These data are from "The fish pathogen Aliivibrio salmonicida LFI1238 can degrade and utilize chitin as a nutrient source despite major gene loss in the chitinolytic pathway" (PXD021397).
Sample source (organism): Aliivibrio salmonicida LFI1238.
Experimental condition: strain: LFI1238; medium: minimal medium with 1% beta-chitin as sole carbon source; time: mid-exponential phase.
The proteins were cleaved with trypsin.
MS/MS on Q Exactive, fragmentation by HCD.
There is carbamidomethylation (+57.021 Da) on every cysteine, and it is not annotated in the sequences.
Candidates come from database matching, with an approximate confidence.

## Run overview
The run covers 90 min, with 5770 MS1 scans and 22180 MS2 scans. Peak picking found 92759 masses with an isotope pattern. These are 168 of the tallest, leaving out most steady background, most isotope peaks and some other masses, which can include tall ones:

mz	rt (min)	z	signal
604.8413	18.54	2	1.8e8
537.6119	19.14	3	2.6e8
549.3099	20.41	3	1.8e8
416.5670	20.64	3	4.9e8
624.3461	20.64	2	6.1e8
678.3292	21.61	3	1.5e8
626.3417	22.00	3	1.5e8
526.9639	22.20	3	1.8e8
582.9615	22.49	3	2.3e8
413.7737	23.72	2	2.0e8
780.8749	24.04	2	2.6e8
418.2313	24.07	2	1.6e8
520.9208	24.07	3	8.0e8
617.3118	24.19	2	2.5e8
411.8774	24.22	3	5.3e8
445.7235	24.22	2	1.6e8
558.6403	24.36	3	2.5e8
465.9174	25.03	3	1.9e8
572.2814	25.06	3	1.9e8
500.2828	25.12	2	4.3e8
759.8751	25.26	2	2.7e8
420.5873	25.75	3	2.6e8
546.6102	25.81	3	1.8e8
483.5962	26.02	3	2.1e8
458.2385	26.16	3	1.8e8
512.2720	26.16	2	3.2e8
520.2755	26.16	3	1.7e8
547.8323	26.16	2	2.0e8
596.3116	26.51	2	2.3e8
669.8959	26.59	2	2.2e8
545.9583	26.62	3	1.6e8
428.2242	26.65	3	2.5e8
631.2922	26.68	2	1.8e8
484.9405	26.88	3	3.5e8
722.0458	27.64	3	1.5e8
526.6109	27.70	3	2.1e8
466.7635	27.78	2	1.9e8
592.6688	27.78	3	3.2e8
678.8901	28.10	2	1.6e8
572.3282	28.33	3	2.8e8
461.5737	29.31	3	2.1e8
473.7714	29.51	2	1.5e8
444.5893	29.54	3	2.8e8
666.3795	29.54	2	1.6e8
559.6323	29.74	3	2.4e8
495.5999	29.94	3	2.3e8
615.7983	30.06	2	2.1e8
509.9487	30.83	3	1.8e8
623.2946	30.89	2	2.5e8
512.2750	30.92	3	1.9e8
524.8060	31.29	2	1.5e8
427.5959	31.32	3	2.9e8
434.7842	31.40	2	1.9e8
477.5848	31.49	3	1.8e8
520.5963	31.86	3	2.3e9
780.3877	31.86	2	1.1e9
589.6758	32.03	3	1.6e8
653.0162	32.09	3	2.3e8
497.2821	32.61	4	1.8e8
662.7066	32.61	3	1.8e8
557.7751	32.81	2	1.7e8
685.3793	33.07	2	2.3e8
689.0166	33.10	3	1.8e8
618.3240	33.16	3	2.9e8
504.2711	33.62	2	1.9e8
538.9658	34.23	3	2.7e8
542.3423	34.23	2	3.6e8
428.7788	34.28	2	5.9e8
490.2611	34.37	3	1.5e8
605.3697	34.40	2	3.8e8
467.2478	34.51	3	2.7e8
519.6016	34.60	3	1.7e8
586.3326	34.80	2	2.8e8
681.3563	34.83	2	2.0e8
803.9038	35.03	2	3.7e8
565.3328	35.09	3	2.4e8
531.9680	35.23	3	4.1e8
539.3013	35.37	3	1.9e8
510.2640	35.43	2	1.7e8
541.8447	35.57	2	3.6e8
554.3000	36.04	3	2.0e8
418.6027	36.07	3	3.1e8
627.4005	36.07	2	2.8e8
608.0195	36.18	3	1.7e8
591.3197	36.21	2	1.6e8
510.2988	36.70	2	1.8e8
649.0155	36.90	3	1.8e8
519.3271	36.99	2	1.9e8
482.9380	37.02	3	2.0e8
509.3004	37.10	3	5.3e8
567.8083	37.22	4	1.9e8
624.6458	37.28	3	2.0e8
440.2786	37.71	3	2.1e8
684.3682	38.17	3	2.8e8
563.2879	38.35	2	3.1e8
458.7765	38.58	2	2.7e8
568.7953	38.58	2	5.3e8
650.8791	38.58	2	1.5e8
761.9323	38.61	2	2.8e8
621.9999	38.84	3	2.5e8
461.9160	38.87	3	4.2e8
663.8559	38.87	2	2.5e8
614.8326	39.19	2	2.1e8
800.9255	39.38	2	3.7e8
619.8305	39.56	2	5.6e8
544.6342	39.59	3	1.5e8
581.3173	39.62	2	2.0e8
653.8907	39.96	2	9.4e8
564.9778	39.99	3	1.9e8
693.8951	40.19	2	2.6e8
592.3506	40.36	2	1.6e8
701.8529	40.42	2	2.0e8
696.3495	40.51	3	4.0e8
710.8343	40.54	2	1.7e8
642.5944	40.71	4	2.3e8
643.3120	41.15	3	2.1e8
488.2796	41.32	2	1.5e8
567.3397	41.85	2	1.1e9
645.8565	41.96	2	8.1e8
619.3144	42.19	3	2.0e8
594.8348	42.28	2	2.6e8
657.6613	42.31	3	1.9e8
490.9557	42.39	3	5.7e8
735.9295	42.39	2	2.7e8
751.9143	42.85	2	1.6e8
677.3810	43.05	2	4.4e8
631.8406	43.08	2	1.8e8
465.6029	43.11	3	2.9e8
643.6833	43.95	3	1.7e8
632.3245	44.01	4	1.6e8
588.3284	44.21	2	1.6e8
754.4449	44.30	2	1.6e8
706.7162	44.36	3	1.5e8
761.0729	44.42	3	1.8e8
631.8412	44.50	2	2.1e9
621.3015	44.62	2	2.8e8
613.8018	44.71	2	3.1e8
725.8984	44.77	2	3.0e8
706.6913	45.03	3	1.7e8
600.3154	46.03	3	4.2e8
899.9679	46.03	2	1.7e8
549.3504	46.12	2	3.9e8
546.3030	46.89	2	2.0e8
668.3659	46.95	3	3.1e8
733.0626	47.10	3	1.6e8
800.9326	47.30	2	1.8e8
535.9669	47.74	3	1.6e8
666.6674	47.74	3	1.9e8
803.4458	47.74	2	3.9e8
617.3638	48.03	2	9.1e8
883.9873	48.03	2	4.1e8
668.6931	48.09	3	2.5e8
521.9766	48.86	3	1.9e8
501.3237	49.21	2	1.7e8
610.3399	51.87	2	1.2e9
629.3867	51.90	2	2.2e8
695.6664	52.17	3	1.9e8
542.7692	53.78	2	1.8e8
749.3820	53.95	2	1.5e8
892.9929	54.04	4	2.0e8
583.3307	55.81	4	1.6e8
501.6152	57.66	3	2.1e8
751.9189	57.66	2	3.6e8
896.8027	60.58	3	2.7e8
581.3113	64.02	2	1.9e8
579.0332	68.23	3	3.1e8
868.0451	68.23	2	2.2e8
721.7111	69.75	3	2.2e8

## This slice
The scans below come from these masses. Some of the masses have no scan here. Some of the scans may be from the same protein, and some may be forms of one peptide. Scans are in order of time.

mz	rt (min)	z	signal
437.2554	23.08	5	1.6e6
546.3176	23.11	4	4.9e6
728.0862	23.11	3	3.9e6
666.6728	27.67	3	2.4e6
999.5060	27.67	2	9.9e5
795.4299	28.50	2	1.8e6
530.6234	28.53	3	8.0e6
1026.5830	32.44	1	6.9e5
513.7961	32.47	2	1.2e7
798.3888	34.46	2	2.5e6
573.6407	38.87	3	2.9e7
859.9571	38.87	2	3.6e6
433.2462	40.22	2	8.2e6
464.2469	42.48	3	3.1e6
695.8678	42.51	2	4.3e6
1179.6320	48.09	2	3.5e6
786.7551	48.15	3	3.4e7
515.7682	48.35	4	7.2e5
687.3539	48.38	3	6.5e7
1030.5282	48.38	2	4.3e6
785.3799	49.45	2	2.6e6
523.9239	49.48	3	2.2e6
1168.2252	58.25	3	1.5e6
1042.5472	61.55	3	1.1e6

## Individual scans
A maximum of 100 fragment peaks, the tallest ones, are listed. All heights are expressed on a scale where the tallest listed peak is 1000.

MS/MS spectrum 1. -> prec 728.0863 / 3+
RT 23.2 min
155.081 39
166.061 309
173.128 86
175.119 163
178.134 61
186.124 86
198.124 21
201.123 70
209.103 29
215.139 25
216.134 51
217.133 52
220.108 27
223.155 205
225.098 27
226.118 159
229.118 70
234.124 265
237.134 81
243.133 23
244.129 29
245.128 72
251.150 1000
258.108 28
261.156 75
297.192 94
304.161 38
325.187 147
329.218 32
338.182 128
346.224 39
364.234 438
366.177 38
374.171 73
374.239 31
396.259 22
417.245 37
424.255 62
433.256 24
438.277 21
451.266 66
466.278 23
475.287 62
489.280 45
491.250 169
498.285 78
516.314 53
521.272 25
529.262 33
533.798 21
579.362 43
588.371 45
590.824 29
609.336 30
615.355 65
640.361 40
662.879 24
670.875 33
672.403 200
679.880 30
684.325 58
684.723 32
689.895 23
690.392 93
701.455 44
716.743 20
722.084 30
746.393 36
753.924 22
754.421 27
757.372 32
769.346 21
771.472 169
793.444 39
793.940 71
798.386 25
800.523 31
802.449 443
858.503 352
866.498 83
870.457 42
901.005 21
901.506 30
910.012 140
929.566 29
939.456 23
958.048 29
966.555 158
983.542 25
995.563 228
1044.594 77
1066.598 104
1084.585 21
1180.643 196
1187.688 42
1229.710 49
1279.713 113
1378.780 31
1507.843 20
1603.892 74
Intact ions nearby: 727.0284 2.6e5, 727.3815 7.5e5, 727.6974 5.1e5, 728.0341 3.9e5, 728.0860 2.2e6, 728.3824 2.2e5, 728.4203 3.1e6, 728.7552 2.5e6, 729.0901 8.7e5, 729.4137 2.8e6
Ions assigned:
- 251.150: b2
- 802.449: y16²⁺
- 364.234: b3
- 858.503: y8
- 995.563: y9
- 223.155: a2
- 672.403: y6
- 1180.643: y11
- 771.472: y7
- 175.119: y1
- 226.118: internal-PGA
- 966.555: y19²⁺
- 325.187: internal-PGAV
- 910.012: y18²⁺
- 338.182: internal-HLS
- 1279.713: y12
- 1066.598: y10
- 690.392: y20³⁺
- 173.128: internal-LS-CO
- 866.498: y17²⁺
- 498.285: y9²⁺
- 1603.892: y16
- 793.940: y16-NH3²⁺
- 201.123: internal-LS
- 451.266: b4
- 424.255: internal-PGAVV
- 516.314: y4
- 217.133: b4-H2O²⁺
- 216.134: internal-SK
- 489.280: y9-H2O²⁺
- 579.362: b5
- 1187.688: b12
- 640.361: y12²⁺
- 793.444: y16-H2O²⁺
- 346.224: b3-H2O
- 155.081: internal-PG
- 304.161: y2
- 417.245: y3
- 329.218: internal-LSK
- 1378.780: y13
- 722.084: precursor-H2O³⁺
- 901.506: y18-NH3²⁺
- 209.103: internal-AH
- 958.048: y19-NH3²⁺
- 244.129: internal-SVG
- 590.824: y11²⁺
- 754.421: y15²⁺ 13C
- 225.098: internal-HS
- 215.139: internal-IE-CO
- 433.256: b4-H2O
- 662.879: b13²⁺
- 466.278: internal-HLSK
- 243.133: internal-IE
- 689.895: y13²⁺
- 753.924: y15²⁺
- 533.798: y10²⁺
- 901.005: y18-H2O²⁺
- 198.124: internal-SK-H2O
Suggested sequence: IHLSKPGAVVNAHSVGVVIER (99%)
From: 7,8-dihydroneopterin aldolase (folB, B6EM13)

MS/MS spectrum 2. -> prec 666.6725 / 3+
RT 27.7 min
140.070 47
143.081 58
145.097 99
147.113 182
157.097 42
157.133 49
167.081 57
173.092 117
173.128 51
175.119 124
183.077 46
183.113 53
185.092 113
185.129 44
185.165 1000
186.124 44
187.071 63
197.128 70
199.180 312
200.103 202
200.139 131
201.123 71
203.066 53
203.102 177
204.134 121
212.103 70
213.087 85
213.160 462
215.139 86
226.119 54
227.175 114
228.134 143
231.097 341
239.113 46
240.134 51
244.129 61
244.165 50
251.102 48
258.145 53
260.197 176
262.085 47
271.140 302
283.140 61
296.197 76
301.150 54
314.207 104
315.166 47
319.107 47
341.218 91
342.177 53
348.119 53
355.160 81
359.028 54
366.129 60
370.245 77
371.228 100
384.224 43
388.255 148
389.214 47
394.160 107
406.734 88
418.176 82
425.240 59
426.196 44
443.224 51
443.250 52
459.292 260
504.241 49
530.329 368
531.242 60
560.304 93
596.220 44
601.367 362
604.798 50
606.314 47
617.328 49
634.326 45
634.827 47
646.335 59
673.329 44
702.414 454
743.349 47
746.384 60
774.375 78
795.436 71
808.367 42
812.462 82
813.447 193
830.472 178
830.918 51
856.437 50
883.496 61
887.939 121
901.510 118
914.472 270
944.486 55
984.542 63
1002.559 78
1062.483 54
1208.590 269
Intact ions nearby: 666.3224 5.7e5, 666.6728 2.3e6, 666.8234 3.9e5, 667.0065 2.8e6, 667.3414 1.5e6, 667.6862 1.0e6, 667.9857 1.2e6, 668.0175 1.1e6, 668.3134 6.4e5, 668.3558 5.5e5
Ions assigned:
- 185.165: a2
- 213.160: b2
- 702.414: y7
- 530.329: y5
- 601.367: y6
- 231.097: internal-TE
- 459.292: y4
- 200.103: internal-AQ
- 813.447: y8-NH3
- 147.113: y1
- 830.472: y8
- 203.102: internal-TT
- 260.197: y2
- 388.255: y3
- 901.510: y9
- 173.092: internal-TA
- 185.092: internal-TT-H2O
- 394.160: internal-TEY
- 314.207: b3
- 371.228: y3-NH3
- 145.097: internal-TA-CO
- 406.734: y8-H2O²⁺
- 215.139: internal-IT
- 213.087: internal-TE-H2O
- 812.462: y8-H2O
- 1002.559: y10
- 370.245: y3-H2O
- 296.197: b3-H2O
- 197.128: internal-IT-H2O
- 984.542: y10-H2O
- 883.496: y9-H2O
- 244.129: internal-TAA
- 283.140: internal-TAQ-H2O
- 366.129: internal-YSD
- 425.240: b4-H2O
- 143.081: internal-AA
- 226.119: internal-TAA-H2O
- 301.150: internal-TAQ
- 342.177: internal-AAAQ
- 348.119: internal-YSD-H2O
- 203.066: internal-SD
- 443.250: b4
- 251.102: internal-YS
- 606.314: b5
- 315.166: internal-TAAA
- 384.224: internal-AAQL
- 808.367: b7
Suggested sequence: VITEYSDSTTAQTAAAQLK (99%)
From: Cell division coordinator CpoB (cpoB, B6EGK5)
Another precursor seems to contribute: VGNM(+15.99)PAWGDALGK, 2+, precursor 666.32. Ions: b2 157.097, y2 204.134, b3 271.140, b4 418.176, y6 560.304, y7 746.384, y9 914.472

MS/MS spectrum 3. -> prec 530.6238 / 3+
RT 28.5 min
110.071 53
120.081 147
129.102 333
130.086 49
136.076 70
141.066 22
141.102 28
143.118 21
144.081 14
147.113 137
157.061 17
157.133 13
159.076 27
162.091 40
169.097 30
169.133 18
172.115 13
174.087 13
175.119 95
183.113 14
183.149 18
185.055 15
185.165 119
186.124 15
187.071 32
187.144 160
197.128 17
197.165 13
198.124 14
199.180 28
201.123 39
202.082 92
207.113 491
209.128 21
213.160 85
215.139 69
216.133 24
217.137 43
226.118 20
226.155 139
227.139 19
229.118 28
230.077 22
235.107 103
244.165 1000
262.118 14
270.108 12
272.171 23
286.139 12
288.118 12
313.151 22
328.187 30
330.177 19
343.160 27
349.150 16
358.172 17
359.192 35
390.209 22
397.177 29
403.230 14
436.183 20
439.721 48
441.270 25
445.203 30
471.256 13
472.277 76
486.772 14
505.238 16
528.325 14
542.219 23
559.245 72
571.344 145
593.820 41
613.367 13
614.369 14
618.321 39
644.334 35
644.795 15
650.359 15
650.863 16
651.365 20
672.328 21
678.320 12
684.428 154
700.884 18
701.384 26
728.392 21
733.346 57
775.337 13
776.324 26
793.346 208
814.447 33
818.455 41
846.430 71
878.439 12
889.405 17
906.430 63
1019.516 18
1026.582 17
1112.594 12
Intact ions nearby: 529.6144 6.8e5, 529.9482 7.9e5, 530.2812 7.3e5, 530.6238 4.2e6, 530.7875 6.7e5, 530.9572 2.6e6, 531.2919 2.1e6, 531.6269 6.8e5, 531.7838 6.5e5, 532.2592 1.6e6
Ions assigned:
- 244.165: y2
- 207.113: a2
- 129.102: y1-H2O
- 793.346: b7
- 684.428: y6
- 120.081: Imm-F
- 571.344: y5
- 226.155: y2-H2O
- 147.113: y1
- 185.165: internal-LV-CO
- 235.107: b2
- 202.082: internal-NS
- 213.160: internal-LV
- 472.277: y4
- 906.430: b8
- 130.086: y1-NH3
- 201.123: internal-DI-CO
- 359.192: y3
- 328.187: internal-VLD
- 445.203: b8-NH3²⁺
- 397.177: b7²⁺
- 229.118: internal-DI
- 343.160: internal-NDI
- 776.324: b7-NH3
- 441.270: internal-DILV
- 216.133: internal-SK
- 230.077: internal-ND
- 436.183: b4
- 330.177: internal-NSK
- 227.139: y2-NH3
- 1019.516: b9
- 889.405: b8-NH3
- 1026.582: y9
- 358.172: internal-KND
- 349.150: b3
- 198.124: internal-SK-H2O
- 262.118: internal-FN
- 775.337: b7-H2O
- 471.256: internal-KNDI
- 174.087: internal-NS-CO
- 678.320: b6
- 878.439: a8
Suggested sequence: SFNSKNDILVLDPK (99%)
From: Protein HflC (hflC, B6EMQ4)

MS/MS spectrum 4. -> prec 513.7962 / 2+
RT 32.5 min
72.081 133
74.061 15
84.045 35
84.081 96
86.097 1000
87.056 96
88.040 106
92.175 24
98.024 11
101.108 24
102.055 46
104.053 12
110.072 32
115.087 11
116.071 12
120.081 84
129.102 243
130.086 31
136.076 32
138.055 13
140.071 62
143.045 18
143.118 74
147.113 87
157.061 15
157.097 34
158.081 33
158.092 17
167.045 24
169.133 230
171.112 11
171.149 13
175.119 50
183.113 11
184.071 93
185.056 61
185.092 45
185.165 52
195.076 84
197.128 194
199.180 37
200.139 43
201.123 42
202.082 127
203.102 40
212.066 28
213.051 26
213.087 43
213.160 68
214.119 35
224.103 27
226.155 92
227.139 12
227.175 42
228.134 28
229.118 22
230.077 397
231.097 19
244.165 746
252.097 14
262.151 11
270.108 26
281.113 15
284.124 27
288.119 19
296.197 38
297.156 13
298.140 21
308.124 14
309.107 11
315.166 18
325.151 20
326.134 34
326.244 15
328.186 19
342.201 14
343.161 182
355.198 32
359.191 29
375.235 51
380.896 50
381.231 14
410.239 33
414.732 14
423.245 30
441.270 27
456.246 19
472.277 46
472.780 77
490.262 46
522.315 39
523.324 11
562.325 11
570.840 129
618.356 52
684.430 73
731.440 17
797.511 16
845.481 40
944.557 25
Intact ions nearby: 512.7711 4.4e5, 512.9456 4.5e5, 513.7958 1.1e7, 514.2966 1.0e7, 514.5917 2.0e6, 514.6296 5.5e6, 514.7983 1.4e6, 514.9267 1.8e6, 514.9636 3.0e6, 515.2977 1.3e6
Against scan 3, this peptide measures about 563.27 Da lighter. Recurring here: scan 3's y1, y2, y3, y4 and y6. Shifted by that mass: scan 3's b7 to 230.077 (b2 here), b8 to 343.161 (b3 here), b9 to 456.246 (b4 here).
Ions assigned:
- 86.097: Imm-L/I
- 244.165: y2
- 230.077: b2
- 129.102: y1-H2O
- 343.161: b3
- 72.081: Imm-V
- 202.082: a2
- 88.040: Imm-D
- 87.056: a1
- 84.081: Imm-K-NH3
- 226.155: y2-H2O
- 147.113: y1
- 684.430: y6
- 213.160: internal-LV
- 185.165: internal-LV-CO
- 472.277: y4
- 185.092: internal-DP-CO
- 213.087: internal-DP
- 201.123: internal-DI-CO
- 227.175: internal-IL
- 199.180: internal-IL-CO
- 326.134: b3-NH3
- 130.086: y1-NH3
- 359.191: y3
- 212.066: b2-H2O
- 441.270: internal-DILV
- 213.051: b2-NH3
- 101.108: Imm-K
- 229.118: internal-DI
- 325.151: b3-H2O
- 328.186: internal-VLD
- 456.246: b4
- 315.166: a3
- 797.511: y7
- 326.244: internal-ILV
- 342.201: internal-DIL
- 227.139: y2-NH3
Suggested sequence: NDILVLDPK (99%)
From: Protein HflC (hflC, B6EMQ4)

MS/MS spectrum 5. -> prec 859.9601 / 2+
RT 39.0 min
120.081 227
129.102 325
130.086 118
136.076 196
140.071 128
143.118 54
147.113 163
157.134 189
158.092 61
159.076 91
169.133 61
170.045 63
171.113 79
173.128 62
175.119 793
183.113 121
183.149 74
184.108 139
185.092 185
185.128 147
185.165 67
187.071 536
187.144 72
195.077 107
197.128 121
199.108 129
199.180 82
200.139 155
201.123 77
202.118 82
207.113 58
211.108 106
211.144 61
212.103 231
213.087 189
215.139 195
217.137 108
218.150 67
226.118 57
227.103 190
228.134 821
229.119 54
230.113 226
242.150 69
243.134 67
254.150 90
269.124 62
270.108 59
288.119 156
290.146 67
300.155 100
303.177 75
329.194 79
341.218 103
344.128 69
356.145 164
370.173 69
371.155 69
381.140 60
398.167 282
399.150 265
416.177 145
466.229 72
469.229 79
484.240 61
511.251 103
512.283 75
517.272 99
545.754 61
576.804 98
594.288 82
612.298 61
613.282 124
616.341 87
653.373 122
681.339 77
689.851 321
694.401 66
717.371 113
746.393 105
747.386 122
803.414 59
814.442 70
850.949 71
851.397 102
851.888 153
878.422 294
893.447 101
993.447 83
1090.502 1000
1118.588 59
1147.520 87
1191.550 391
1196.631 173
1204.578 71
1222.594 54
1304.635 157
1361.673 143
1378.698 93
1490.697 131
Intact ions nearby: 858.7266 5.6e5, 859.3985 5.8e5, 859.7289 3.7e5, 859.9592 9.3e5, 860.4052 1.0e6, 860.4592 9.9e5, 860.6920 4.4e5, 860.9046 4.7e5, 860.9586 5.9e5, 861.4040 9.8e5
Ions assigned:
- 228.134: b2
- 175.119: y1
- 689.851: y11²⁺
- 136.076: Imm-Y
- 356.145: internal-PEE
- 200.139: a2
- 1361.673: y11-NH3
- 211.108: b2-NH3
- 746.393: y12²⁺
- 341.218: b3
- 893.447: y7-NH3
- 576.804: y9²⁺
- 1378.698: y11
- 469.229: internal-LPEE
- 681.339: y11-NH3²⁺
- 512.283: y8²⁺
- 850.949: precursor-H2O²⁺
- 694.401: y5
- 158.092: y1-NH3
- 803.414: y13²⁺
Suggested sequence: INLPEEISESIYRR (99%)
From: Protein HflC (hflC, B6EMQ4)

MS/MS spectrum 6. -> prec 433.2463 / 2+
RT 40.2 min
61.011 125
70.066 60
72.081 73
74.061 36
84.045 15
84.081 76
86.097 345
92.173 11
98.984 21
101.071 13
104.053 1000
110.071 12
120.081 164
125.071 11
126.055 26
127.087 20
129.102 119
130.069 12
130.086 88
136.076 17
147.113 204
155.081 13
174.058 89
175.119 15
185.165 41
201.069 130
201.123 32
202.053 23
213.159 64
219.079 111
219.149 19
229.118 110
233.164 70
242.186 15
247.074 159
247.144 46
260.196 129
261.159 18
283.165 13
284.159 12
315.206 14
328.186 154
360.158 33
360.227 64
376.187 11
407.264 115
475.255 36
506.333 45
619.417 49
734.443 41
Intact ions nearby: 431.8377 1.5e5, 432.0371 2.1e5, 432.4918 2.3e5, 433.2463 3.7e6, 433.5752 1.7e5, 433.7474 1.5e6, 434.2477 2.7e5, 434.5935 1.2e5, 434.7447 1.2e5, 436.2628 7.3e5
Ions assigned:
- 104.053: Imm-M
- 86.097: Imm-L/I
- 147.113: y1
- 120.081: Imm-F
- 247.074: b2
- 328.186: internal-DLV
- 260.196: y2
- 129.102: y1-H2O
- 407.264: y3
- 219.079: a2
- 229.118: internal-DL
- 130.086: y1-NH3
- 84.081: Imm-K-NH3
- 72.081: Imm-V
- 233.164: internal-FI-CO
- 360.227: internal-LVF
- 213.159: internal-LV
- 619.417: y5
- 247.144: internal-VF
- 506.333: y4
- 734.443: y6
- 185.165: internal-LV-CO
- 475.255: internal-DLVF
- 360.158: b3
- 201.123: internal-DL-CO
- 219.149: internal-VF-CO
- 261.159: internal-FI
- 242.186: y2-H2O
Suggested sequence: MDLVFIK (99%)
From: 7,8-dihydroneopterin aldolase (folB, B6EM13)

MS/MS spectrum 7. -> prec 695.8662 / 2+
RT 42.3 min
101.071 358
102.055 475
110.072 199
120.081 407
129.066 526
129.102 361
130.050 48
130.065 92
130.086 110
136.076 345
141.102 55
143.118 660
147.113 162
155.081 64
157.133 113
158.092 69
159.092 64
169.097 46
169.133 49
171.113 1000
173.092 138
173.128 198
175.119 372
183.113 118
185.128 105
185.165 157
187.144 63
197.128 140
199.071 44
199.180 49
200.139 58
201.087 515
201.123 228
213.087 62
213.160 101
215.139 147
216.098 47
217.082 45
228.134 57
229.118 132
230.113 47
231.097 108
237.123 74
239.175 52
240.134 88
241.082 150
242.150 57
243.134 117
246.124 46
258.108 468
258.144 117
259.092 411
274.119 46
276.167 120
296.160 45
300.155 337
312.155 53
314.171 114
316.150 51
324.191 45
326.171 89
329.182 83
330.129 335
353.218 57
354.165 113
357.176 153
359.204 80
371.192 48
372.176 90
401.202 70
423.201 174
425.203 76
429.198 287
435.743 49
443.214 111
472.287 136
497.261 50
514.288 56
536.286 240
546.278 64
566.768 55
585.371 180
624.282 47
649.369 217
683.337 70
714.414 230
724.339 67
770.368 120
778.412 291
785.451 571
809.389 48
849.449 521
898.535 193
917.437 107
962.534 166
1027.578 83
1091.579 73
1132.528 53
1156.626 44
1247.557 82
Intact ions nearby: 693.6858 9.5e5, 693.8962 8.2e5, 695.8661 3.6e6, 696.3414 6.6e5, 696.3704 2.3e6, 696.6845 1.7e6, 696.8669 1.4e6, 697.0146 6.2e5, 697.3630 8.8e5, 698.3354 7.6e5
Ions assigned:
- 171.113: b2
- 143.118: a2
- 785.451: y7-CH4SO
- 849.449: y7
- 102.055: Imm-E
- 175.119: y1
- 300.155: b3
- 330.129: internal-AEE
- 778.412: y6
- 429.198: b4
- 536.286: y4
- 714.414: y6-CH4SO
- 649.369: y5
- 898.535: y8-CH4SO
- 585.371: y5-CH4SO
- 423.201: y3
- 962.534: y8
- 472.287: y4-CH4SO
- 276.167: y2
- 314.171: internal-EIA
- 354.165: internal-EEI-H2O
- 443.214: internal-AEEI
- 372.176: internal-EEI
- 1027.578: y9-CH4SO
- 359.204: y3-CH4SO
- 1091.579: y9
- 401.202: a4
- 158.092: y1-NH3
- 296.160: internal-EIA-H2O
- 1156.626: y10-CH4SO
Suggested sequence: VAEEIAELIM(+15.99)TR (99%)
From: 7,8-dihydroneopterin aldolase (folB, B6EM13)
Another precursor seems to contribute: GAEVIGISIDSQFSHNAWR, 3+, precursor 696.35. Ions: b2 129.066, b3 258.108, b4 357.176, y4 546.278, y5 683.337, y6 770.368, y7 917.437, y9 1132.528, y10 1247.557

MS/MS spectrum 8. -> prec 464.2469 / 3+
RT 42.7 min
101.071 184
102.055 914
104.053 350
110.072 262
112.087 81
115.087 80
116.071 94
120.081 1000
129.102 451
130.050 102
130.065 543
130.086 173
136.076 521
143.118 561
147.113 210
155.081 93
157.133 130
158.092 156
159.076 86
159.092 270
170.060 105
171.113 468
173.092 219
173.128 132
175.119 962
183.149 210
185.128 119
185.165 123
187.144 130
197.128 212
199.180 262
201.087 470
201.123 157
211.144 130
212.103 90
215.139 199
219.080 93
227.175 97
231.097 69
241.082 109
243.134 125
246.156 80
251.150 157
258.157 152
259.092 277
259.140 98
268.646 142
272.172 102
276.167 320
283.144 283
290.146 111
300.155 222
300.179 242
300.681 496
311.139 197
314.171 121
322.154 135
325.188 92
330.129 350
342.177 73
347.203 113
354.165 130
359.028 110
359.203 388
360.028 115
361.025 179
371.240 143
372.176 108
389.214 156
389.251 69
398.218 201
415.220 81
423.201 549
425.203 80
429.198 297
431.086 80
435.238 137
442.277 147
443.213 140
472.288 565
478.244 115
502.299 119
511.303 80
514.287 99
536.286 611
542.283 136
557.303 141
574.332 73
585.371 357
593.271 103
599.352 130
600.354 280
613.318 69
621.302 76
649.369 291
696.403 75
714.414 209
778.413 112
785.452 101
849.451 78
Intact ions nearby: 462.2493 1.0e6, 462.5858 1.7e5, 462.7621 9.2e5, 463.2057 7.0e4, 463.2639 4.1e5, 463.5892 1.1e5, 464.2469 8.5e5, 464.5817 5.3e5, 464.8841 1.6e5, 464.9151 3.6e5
The same neutral mass as scan 7, at another charge and at about the same time. Shared peaks include scan 7's b4, y1, y2, y3, y4, y5, y6 and y7.
Ions assigned:
- 175.119: y1
- 102.055: Imm-E
- 536.286: y4
- 472.288: y4-CH4SO
- 143.118: a2
- 423.201: y3
- 171.113: b2
- 359.203: y3-CH4SO
- 585.371: y5-CH4SO
- 104.053: Imm-M
- 330.129: internal-AEE
- 276.167: y2
- 429.198: b4
- 649.369: y5
- 300.155: b3
- 714.414: y6-CH4SO
- 158.092: y1-NH3
- 258.157: y2-H2O
- 268.646: y4²⁺
- 443.213: internal-AEEI
- 542.283: b5
- 354.165: internal-EEI-H2O
- 314.171: internal-EIA
- 778.413: y6
- 372.176: internal-EEI
- 785.452: y7-CH4SO
- 514.287: a5
- 259.140: y2-NH3
- 325.188: y5²⁺
- 212.103: y3²⁺
- 112.087: Imm-R-NH3
- 849.451: y7
- 613.318: b6
Suggested sequence: VAEEIAELIM(+15.99)TR (99%)
From: 7,8-dihydroneopterin aldolase (folB, B6EM13)
Another precursor seems to contribute: IHFIIPGGAGGGWDMTAR, 4+, precursor 464.74. Ions: y2 246.156, b2 251.150, y3 347.203, b3 398.218, y4 478.244, b4 511.303, y5 593.271

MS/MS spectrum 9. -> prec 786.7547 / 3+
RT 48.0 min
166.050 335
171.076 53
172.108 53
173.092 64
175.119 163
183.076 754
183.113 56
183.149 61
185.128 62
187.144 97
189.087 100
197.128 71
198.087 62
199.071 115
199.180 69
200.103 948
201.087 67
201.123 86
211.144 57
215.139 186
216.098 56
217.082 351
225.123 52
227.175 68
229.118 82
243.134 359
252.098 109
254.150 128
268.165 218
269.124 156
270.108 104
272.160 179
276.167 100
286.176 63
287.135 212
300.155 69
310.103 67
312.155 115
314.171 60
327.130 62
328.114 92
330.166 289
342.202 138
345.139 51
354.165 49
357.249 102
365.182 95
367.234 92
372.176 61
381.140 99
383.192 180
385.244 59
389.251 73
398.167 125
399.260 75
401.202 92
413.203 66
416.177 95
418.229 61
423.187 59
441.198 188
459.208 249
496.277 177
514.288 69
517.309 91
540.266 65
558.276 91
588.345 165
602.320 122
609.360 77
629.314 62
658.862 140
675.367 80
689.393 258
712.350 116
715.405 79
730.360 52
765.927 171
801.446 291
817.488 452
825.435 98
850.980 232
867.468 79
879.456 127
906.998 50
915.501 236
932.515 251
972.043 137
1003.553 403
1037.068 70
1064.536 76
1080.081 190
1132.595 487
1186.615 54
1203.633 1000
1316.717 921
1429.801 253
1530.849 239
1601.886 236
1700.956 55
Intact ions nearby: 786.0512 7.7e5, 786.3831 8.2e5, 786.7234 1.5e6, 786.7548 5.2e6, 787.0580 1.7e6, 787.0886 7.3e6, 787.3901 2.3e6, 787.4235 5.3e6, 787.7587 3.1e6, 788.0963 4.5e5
Ions assigned:
- 1203.633: y11
- 200.103: b2
- 1316.717: y12
- 183.076: b2-NH3
- 1132.595: y10
- 817.488: y7
- 1003.553: y9
- 243.134: internal-EL
- 217.082: internal-SE
- 801.446: y15²⁺
- 330.166: internal-SEL
- 689.393: y6
- 1429.801: y13
- 932.515: y8
- 459.208: internal-SELE
- 1530.849: y14
- 1601.886: y15
- 915.501: y17²⁺
- 850.980: y16²⁺
- 268.165: internal-ATI-H2O
- 287.135: b3
- 1080.081: y20²⁺
- 215.139: internal-TI
- 272.160: internal-VAT
- 765.927: y14²⁺
- 588.345: y5
- 175.119: y1
- 269.124: b3-H2O
- 658.862: y12²⁺
- 342.202: internal-LEV
- 972.043: y18²⁺
- 254.150: internal-VAT-H2O
- 398.167: b4-H2O
- 602.320: y11²⁺
- 312.155: internal-SEL-H2O
- 199.071: internal-SE-H2O
- 270.108: b3-NH3
- 189.087: internal-SE-CO
- 276.167: y2
- 187.144: internal-TI-CO
- 416.177: b4
- 401.202: internal-EVAT
- 517.309: y4
- 201.123: internal-EV-CO
- 229.118: internal-EV
- 715.405: y13²⁺
- 399.260: internal-ATII
- 389.251: y3
- 197.128: internal-TI-H2O
- 199.180: internal-II-CO
- 300.155: internal-EVA
- 227.175: internal-II
- 201.087: internal-AE
- 173.092: internal-AT
- 286.176: internal-ATI
- 185.128: internal-IA
- 198.087: internal-QS-H2O
- 327.130: internal-QSE-H2O
- 372.176: internal-ELE
- 314.171: internal-IAE
- 385.244: internal-VATI
- 216.098: internal-QS
- 1700.956: y16
- 1186.615: y11-NH3
- 172.108: a2
- 225.123: internal-EL-H2O
- 345.139: internal-QSE
- 354.165: internal-ELE-H2O
Suggested sequence: AQSELEVATIIAEADKTAQITR (99%)
From: Protein HflC (hflC, B6EMQ4)

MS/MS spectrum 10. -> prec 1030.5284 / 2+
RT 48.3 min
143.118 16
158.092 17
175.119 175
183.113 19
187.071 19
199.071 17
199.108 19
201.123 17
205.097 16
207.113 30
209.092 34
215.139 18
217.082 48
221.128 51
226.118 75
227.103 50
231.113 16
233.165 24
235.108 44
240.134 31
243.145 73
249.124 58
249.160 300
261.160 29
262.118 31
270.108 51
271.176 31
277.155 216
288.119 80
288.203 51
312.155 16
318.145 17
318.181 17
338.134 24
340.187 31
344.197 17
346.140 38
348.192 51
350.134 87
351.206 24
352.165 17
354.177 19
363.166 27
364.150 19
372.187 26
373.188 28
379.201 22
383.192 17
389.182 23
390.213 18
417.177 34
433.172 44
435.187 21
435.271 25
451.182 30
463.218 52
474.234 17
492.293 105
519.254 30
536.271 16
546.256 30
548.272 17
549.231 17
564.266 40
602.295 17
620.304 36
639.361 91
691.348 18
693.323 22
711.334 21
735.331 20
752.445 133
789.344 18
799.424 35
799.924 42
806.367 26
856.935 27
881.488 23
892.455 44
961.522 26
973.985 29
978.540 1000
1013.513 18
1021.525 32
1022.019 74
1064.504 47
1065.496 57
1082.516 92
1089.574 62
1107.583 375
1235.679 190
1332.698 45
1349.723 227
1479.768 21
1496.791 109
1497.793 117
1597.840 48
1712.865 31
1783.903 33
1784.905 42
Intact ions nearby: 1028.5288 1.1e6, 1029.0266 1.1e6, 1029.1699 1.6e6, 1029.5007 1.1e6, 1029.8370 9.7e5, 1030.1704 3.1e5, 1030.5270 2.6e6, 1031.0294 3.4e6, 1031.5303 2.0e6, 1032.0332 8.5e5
Ions assigned:
- 978.540: y8
- 1107.583: y9
- 249.160: a2
- 1349.723: y11
- 277.155: b2
- 1235.679: y10
- 175.119: y1
- 752.445: y6
- 1497.793: y12 13C
- 1496.791: y12
- 492.293: y4
- 1082.516: b9
- 639.361: y5
- 350.134: internal-YAD
- 288.119: internal-ADT
- 1022.019: precursor-NH3²⁺
- 243.145: internal-NK
- 1089.574: y9-H2O
- 249.124: internal-TF
- 1065.496: b9-NH3
- 463.218: b4
- 348.192: b3
- 270.108: internal-ADT-H2O
- 288.203: y2
- 221.128: internal-TF-CO
- 227.103: internal-EP
- 217.082: internal-DT
- 1597.840: y13
- 1064.504: b9-H2O
- 1332.698: y11-NH3
- 892.455: y15²⁺
- 235.108: internal-YA
- 1784.905: y15 13C
- 799.924: y13²⁺ 13C
- 564.266: b5
- 346.140: internal-DTF-H2O
- 799.424: y13²⁺
- 209.092: internal-EP-H2O
- 1783.903: y15
- 1021.525: precursor-H2O²⁺
- 262.118: internal-FN
- 1712.865: y14
- 271.176: y2-NH3
- 340.187: internal-PEL
- 451.182: internal-YADT
- 207.113: internal-YA-CO
- 546.256: b5-H2O
- 519.254: internal-FNKE
- 261.160: internal-LF
- 973.985: y16²⁺
- 363.166: internal-TFN
- 856.935: y14²⁺
- 372.187: internal-NKE
- 961.522: y8-NH3
- 435.271: y3
- 233.165: internal-LF-CO
- 881.488: y7
- 693.323: b6-H2O
- 435.187: internal-ADTF
- 711.334: b6
- 1479.768: y12-NH3
- 364.150: internal-DTF
- 187.071: internal-AD
- 199.108: internal-EP-CO
- 354.177: internal-NKE-H2O
- 691.348: internal-PELFGF
- 390.213: internal-FNK
- 318.181: internal-LFG
- 158.092: y1-NH3
- 199.071: internal-DT-H2O
- 352.165: internal-FGF
- 231.113: internal-TF-H2O
- 536.271: a5
- 205.097: internal-FG
Suggested sequence: LYADTFNKEPELFGFIR (99%)
From: Protein HflC (hflC, B6EMQ4)

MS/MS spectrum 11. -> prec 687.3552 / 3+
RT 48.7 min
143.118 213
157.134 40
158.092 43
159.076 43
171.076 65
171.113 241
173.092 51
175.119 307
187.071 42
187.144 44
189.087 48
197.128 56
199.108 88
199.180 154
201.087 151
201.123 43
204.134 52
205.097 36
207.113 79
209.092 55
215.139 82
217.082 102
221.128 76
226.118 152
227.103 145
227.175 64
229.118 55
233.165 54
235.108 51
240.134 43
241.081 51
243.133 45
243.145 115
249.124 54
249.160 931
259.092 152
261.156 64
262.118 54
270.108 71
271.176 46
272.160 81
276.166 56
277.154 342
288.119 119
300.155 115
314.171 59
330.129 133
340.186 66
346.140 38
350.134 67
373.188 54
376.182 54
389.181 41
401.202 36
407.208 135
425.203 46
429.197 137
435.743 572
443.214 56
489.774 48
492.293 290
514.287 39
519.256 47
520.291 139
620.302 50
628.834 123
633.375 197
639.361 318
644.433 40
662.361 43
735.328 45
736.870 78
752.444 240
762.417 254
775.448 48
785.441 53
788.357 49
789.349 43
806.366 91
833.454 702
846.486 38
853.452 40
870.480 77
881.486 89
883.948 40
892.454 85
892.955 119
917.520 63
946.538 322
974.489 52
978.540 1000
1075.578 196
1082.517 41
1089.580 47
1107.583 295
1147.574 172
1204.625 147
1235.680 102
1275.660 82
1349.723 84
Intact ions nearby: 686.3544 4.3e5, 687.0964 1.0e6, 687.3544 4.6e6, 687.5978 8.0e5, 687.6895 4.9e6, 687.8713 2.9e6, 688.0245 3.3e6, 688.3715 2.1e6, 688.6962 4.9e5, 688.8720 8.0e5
The same neutral mass as scan 10, at another charge and at about the same time. The peaks in common include that scan's y5, y6, y7, y8, y9, y10, y11 and y15²⁺.
Ions assigned:
- 978.540: y8
- 249.160: a2
- 277.154: b2
- 639.361: y5
- 175.119: y1
- 1107.583: y9
- 492.293: y4
- 752.444: y6
- 288.119: internal-ADT
- 892.955: y15²⁺ 13C
- 1235.680: y10
- 881.486: y7
- 892.454: y15²⁺
- 1349.723: y11
- 270.108: internal-ADT-H2O
- 350.134: internal-YAD
- 340.186: internal-PEL
- 489.774: y8²⁺
- 519.256: internal-FNKE
- 1089.580: y9-H2O
- 271.176: y2-NH3
- 158.092: y1-NH3
- 1082.517: b9
- 883.948: y15-NH3²⁺
Suggested sequence: LYADTFNKEPELFGFIR (99%)
From: Protein HflC (hflC, B6EMQ4)

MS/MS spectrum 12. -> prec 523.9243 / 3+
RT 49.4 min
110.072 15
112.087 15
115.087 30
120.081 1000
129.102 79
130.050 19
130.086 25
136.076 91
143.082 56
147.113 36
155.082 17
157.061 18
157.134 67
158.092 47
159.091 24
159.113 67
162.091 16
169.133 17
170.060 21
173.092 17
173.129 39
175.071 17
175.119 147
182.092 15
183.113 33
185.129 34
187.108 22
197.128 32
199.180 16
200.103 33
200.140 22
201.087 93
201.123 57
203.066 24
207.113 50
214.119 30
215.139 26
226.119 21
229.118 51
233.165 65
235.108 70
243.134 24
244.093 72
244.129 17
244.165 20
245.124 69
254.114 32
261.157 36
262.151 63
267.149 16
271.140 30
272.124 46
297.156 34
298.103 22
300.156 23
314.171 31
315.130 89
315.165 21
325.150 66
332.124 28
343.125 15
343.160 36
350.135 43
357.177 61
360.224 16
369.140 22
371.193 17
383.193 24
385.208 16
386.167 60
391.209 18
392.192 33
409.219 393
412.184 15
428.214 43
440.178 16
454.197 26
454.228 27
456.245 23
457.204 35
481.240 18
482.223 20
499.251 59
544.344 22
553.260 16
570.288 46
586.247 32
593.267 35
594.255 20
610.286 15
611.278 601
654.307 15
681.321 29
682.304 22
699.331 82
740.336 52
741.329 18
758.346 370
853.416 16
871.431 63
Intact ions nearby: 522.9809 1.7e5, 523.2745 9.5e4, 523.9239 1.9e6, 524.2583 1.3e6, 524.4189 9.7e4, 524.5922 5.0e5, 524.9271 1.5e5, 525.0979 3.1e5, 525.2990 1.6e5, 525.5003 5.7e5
Ions assigned:
- 120.081: Imm-F
- 611.278: y5
- 409.219: y3
- 758.346: y6
- 175.119: y1
- 201.087: internal-AE
- 315.130: internal-DQA
- 699.331: b7
- 244.093: internal-DQ
- 235.108: internal-FS
- 245.124: y2-NH3
- 871.431: y7
- 262.151: y2
- 357.177: b3
- 386.167: internal-DQAA
- 499.251: b5
- 201.123: a2
- 143.082: internal-AA
- 740.336: y6-H2O
- 229.118: b2
- 207.113: internal-FS-CO
- 158.092: y1-NH3
- 570.288: b6
- 272.124: internal-AAE
- 350.135: internal-FSD
- 428.214: b4
- 343.160: internal-AAAE
- 593.267: y5-H2O
- 200.103: internal-QA
- 392.192: y3-NH3
- 254.114: y4-NH3²⁺
- 314.171: internal-AEL
- 214.119: internal-AAA
- 115.087: internal-AA-CO
- 271.140: internal-QAA
- 681.321: b7-H2O
- 332.124: internal-FSD-H2O
- 215.139: internal-EL-CO
- 203.066: internal-SD
- 243.134: internal-EL
- 682.304: b7-NH3
- 482.223: b5-NH3
- 594.255: y5-NH3
- 391.209: y3-H2O
- 481.240: b5-H2O
- 173.092: internal-AE-CO
- 175.071: internal-SD-CO
- 853.416: y7-H2O
- 553.260: b6-NH3
- 385.208: internal-AAEL
- 112.087: Imm-R-NH3
Suggested sequence: LDQAAAELFSDFSR (99%)
From: Pseudouridine synthase (rluD, B6EGD4)

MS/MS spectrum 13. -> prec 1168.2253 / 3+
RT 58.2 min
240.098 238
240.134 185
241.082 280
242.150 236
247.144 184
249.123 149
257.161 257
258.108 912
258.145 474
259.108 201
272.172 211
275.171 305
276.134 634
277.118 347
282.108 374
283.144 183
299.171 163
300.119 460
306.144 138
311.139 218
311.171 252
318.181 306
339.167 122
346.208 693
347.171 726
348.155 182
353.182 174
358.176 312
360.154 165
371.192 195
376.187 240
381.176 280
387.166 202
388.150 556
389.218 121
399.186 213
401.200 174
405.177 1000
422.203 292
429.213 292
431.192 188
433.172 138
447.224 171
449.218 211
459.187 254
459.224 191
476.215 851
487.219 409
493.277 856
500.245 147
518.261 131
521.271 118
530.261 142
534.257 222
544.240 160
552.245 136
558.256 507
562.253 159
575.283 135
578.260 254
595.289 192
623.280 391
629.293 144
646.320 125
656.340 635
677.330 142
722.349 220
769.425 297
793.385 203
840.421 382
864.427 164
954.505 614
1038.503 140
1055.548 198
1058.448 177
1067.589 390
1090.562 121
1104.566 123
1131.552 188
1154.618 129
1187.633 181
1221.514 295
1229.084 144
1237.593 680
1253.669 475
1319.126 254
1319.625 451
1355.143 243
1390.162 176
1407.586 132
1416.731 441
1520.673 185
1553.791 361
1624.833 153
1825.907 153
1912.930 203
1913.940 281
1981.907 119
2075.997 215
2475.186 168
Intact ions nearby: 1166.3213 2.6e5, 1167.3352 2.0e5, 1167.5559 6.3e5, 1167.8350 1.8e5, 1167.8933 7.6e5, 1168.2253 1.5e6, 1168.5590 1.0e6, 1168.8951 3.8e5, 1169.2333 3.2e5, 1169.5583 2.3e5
Ions assigned:
- 405.177: internal-FQE
- 493.277: y4
- 476.215: b4
- 347.171: b3
- 346.208: y3
- 1237.593: y21²⁺
- 656.340: y5
- 954.505: y8
- 1253.669: y10
- 258.145: y2-NH3
- 300.119: internal-PDS
- 1319.625: y22²⁺ 13C
- 1416.731: y11
- 623.280: b5
- 1067.589: y9
- 282.108: internal-PDS-H2O
- 1553.791: y12
- 358.176: internal-EFV-H2O
- 318.181: internal-FVA
- 275.171: y2
- 769.425: y6
- 1913.940: y16 13C
- 257.161: y2-H2O
- 459.187: b4-NH3
- 1319.126: y22²⁺
- 376.187: internal-EFV
- 242.150: internal-VAA
- 722.349: b6
- 2075.997: y17
- 399.186: internal-PDSV
- 1912.930: y16
- 793.385: b7
- 387.166: internal-FQE-H2O
- 595.289: a5
- 1131.552: y19²⁺
- 247.144: y4²⁺
- 1390.162: y24²⁺
- 447.224: internal-EFVA
- 360.154: internal-SSNA
- 864.427: b8
- 299.171: internal-LGQ
- 562.253: internal-PDSVY
- 1624.833: y13
- 1825.907: y15
- 1229.084: y21-NH3²⁺
- 1038.503: y17²⁺
- 306.144: internal-AAY
- 552.245: internal-FQEF
- 389.218: internal-FVAA
Suggested sequence: AFQEFVAAYPDSVYSSNAHYWLGQLYFAQK selected as M+2 (99%)
From: Cell division coordinator CpoB (cpoB, B6EGK5)

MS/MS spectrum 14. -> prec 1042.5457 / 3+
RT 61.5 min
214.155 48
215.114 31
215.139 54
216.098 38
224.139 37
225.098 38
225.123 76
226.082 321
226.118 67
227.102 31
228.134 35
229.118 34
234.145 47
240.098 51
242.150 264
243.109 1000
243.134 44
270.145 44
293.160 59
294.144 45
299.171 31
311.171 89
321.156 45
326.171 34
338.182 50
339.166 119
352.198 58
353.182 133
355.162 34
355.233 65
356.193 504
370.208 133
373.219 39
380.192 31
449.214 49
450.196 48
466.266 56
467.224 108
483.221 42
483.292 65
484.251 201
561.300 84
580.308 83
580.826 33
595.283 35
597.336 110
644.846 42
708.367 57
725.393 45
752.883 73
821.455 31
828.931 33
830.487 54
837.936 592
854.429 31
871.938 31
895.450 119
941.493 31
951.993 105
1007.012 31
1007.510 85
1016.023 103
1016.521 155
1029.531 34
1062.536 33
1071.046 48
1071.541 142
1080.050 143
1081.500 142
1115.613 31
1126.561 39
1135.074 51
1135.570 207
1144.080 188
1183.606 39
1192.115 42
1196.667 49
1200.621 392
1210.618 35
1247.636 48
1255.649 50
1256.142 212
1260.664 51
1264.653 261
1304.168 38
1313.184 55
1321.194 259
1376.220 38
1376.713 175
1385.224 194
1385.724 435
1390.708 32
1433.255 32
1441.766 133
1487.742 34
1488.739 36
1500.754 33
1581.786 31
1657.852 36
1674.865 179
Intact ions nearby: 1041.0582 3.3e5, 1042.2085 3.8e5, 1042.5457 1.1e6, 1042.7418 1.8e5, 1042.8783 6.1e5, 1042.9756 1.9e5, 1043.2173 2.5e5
Ions assigned:
- 243.109: b2
- 837.936: y15²⁺
- 356.193: b3
- 1385.724: y24²⁺ 13C
- 1200.621: y21²⁺
- 226.082: b2-NH3
- 242.150: internal-QI
- 1264.653: y22²⁺
- 1321.194: y23²⁺
- 1256.142: y22-NH3²⁺
- 1135.570: y20-NH3²⁺
- 484.251: b4
- 1385.224: y24²⁺
- 1144.080: y20²⁺
- 1674.865: y15
- 1376.713: y24-NH3²⁺
- 1016.521: y18²⁺ 13C
- 1080.050: y19²⁺
- 1071.541: y19-NH3²⁺
- 1441.766: y25²⁺
- 370.208: internal-QIQ
- 895.450: y16²⁺
- 339.166: b3-NH3
- 597.336: b5
- 467.224: b4-NH3
- 951.993: y17²⁺
- 1016.023: y18²⁺
- 1007.510: y18-NH3²⁺
- 561.300: y5
- 580.308: b5-NH3
- 225.123: internal-EL-H2O
- 752.883: y13²⁺
- 355.233: internal-IQL
- 483.292: internal-QIQL
- 708.367: b6-NH3
- 830.487: y7
- 215.139: internal-EL-CO
- 1135.074: y20-H2O²⁺
- 1255.649: y22-H2O²⁺
- 338.182: b3-H2O
- 1071.046: y19-H2O²⁺
- 214.155: internal-QI-CO
- 725.393: b6
- 243.134: internal-EL
- 1192.115: y21-NH3²⁺
- 644.846: y11²⁺
- 225.098: b2-H2O
- 1376.220: y24-H2O²⁺
- 1488.739: y13-NH3 13C
- 1657.852: y15-NH3
- 1487.742: y13-NH3
- 229.118: internal-LD
- 1029.531: y9-NH3
- 828.931: y15-H2O²⁺
- 1433.255: y25-NH3²⁺
- 821.455: b7-NH3
- 1007.012: y18-H2O²⁺
- 215.114: a2
Suggested sequence: NQIQLQLQQQLDGLSEELSEIRGTVER selected as M+1 (99%)
From: Cell division coordinator CpoB (cpoB, B6EGK5)

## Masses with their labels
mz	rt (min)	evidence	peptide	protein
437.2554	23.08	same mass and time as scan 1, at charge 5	IHLSKPGAVVNAHSVGVVIER	folB
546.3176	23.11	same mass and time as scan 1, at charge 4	IHLSKPGAVVNAHSVGVVIER	folB
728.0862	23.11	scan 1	IHLSKPGAVVNAHSVGVVIER	folB
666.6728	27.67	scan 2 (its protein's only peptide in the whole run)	VITEYSDSTTAQTAAAQLK	cpoB (rests on one peptide)
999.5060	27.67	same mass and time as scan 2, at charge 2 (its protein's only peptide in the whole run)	VITEYSDSTTAQTAAAQLK	cpoB (rests on one peptide)
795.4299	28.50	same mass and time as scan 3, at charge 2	SFNSKNDILVLDPK	hflC
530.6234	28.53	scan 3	SFNSKNDILVLDPK	hflC
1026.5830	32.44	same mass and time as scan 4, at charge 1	NDILVLDPK	hflC
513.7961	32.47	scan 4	NDILVLDPK	hflC
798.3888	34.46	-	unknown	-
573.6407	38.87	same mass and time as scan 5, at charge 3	INLPEEISESIYRR	hflC
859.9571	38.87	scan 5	INLPEEISESIYRR	hflC
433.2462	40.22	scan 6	MDLVFIK	folB
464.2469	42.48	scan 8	VAEEIAELIM(+15.99)TR	folB
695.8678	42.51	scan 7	VAEEIAELIM(+15.99)TR	folB
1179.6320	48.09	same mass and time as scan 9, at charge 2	AQSELEVATIIAEADKTAQITR	hflC
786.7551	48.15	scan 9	AQSELEVATIIAEADKTAQITR	hflC
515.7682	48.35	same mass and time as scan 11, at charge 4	LYADTFNKEPELFGFIR	hflC
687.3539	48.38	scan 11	LYADTFNKEPELFGFIR	hflC
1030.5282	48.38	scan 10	LYADTFNKEPELFGFIR	hflC
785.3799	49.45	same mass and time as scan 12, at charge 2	LDQAAAELFSDFSR	rluD
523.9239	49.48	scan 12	LDQAAAELFSDFSR	rluD
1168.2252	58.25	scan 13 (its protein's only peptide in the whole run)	AFQEFVAAYPDSVYSSNAHYWLGQLYFAQK selected as M+2	cpoB (rests on one peptide)
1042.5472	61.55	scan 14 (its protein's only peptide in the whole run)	NQIQLQLQQQLDGLSEELSEIRGTVER selected as M+1	cpoB (rests on one peptide)

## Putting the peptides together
- Scans 1, 6, 7 and 8: 3 peptides of 7,8-dihydroneopterin aldolase (folB, B6EM13). These scans cover residues 1-7, 75-86 and 94-114 of its 117 residues.
- Scans 2, 13 and 14: 3 peptides of Cell division coordinator CpoB (cpoB, B6EGK5). These scans cover residues 58-84, 158-187 and 234-252 of its 254 residues.
- Scans 3, 4, 5, 9, 10 and 11: 5 peptides of Protein HflC (hflC, B6EMQ4). These scans cover residues 174-187, 212-233, 243-259 and 267-280 of its 294 residues.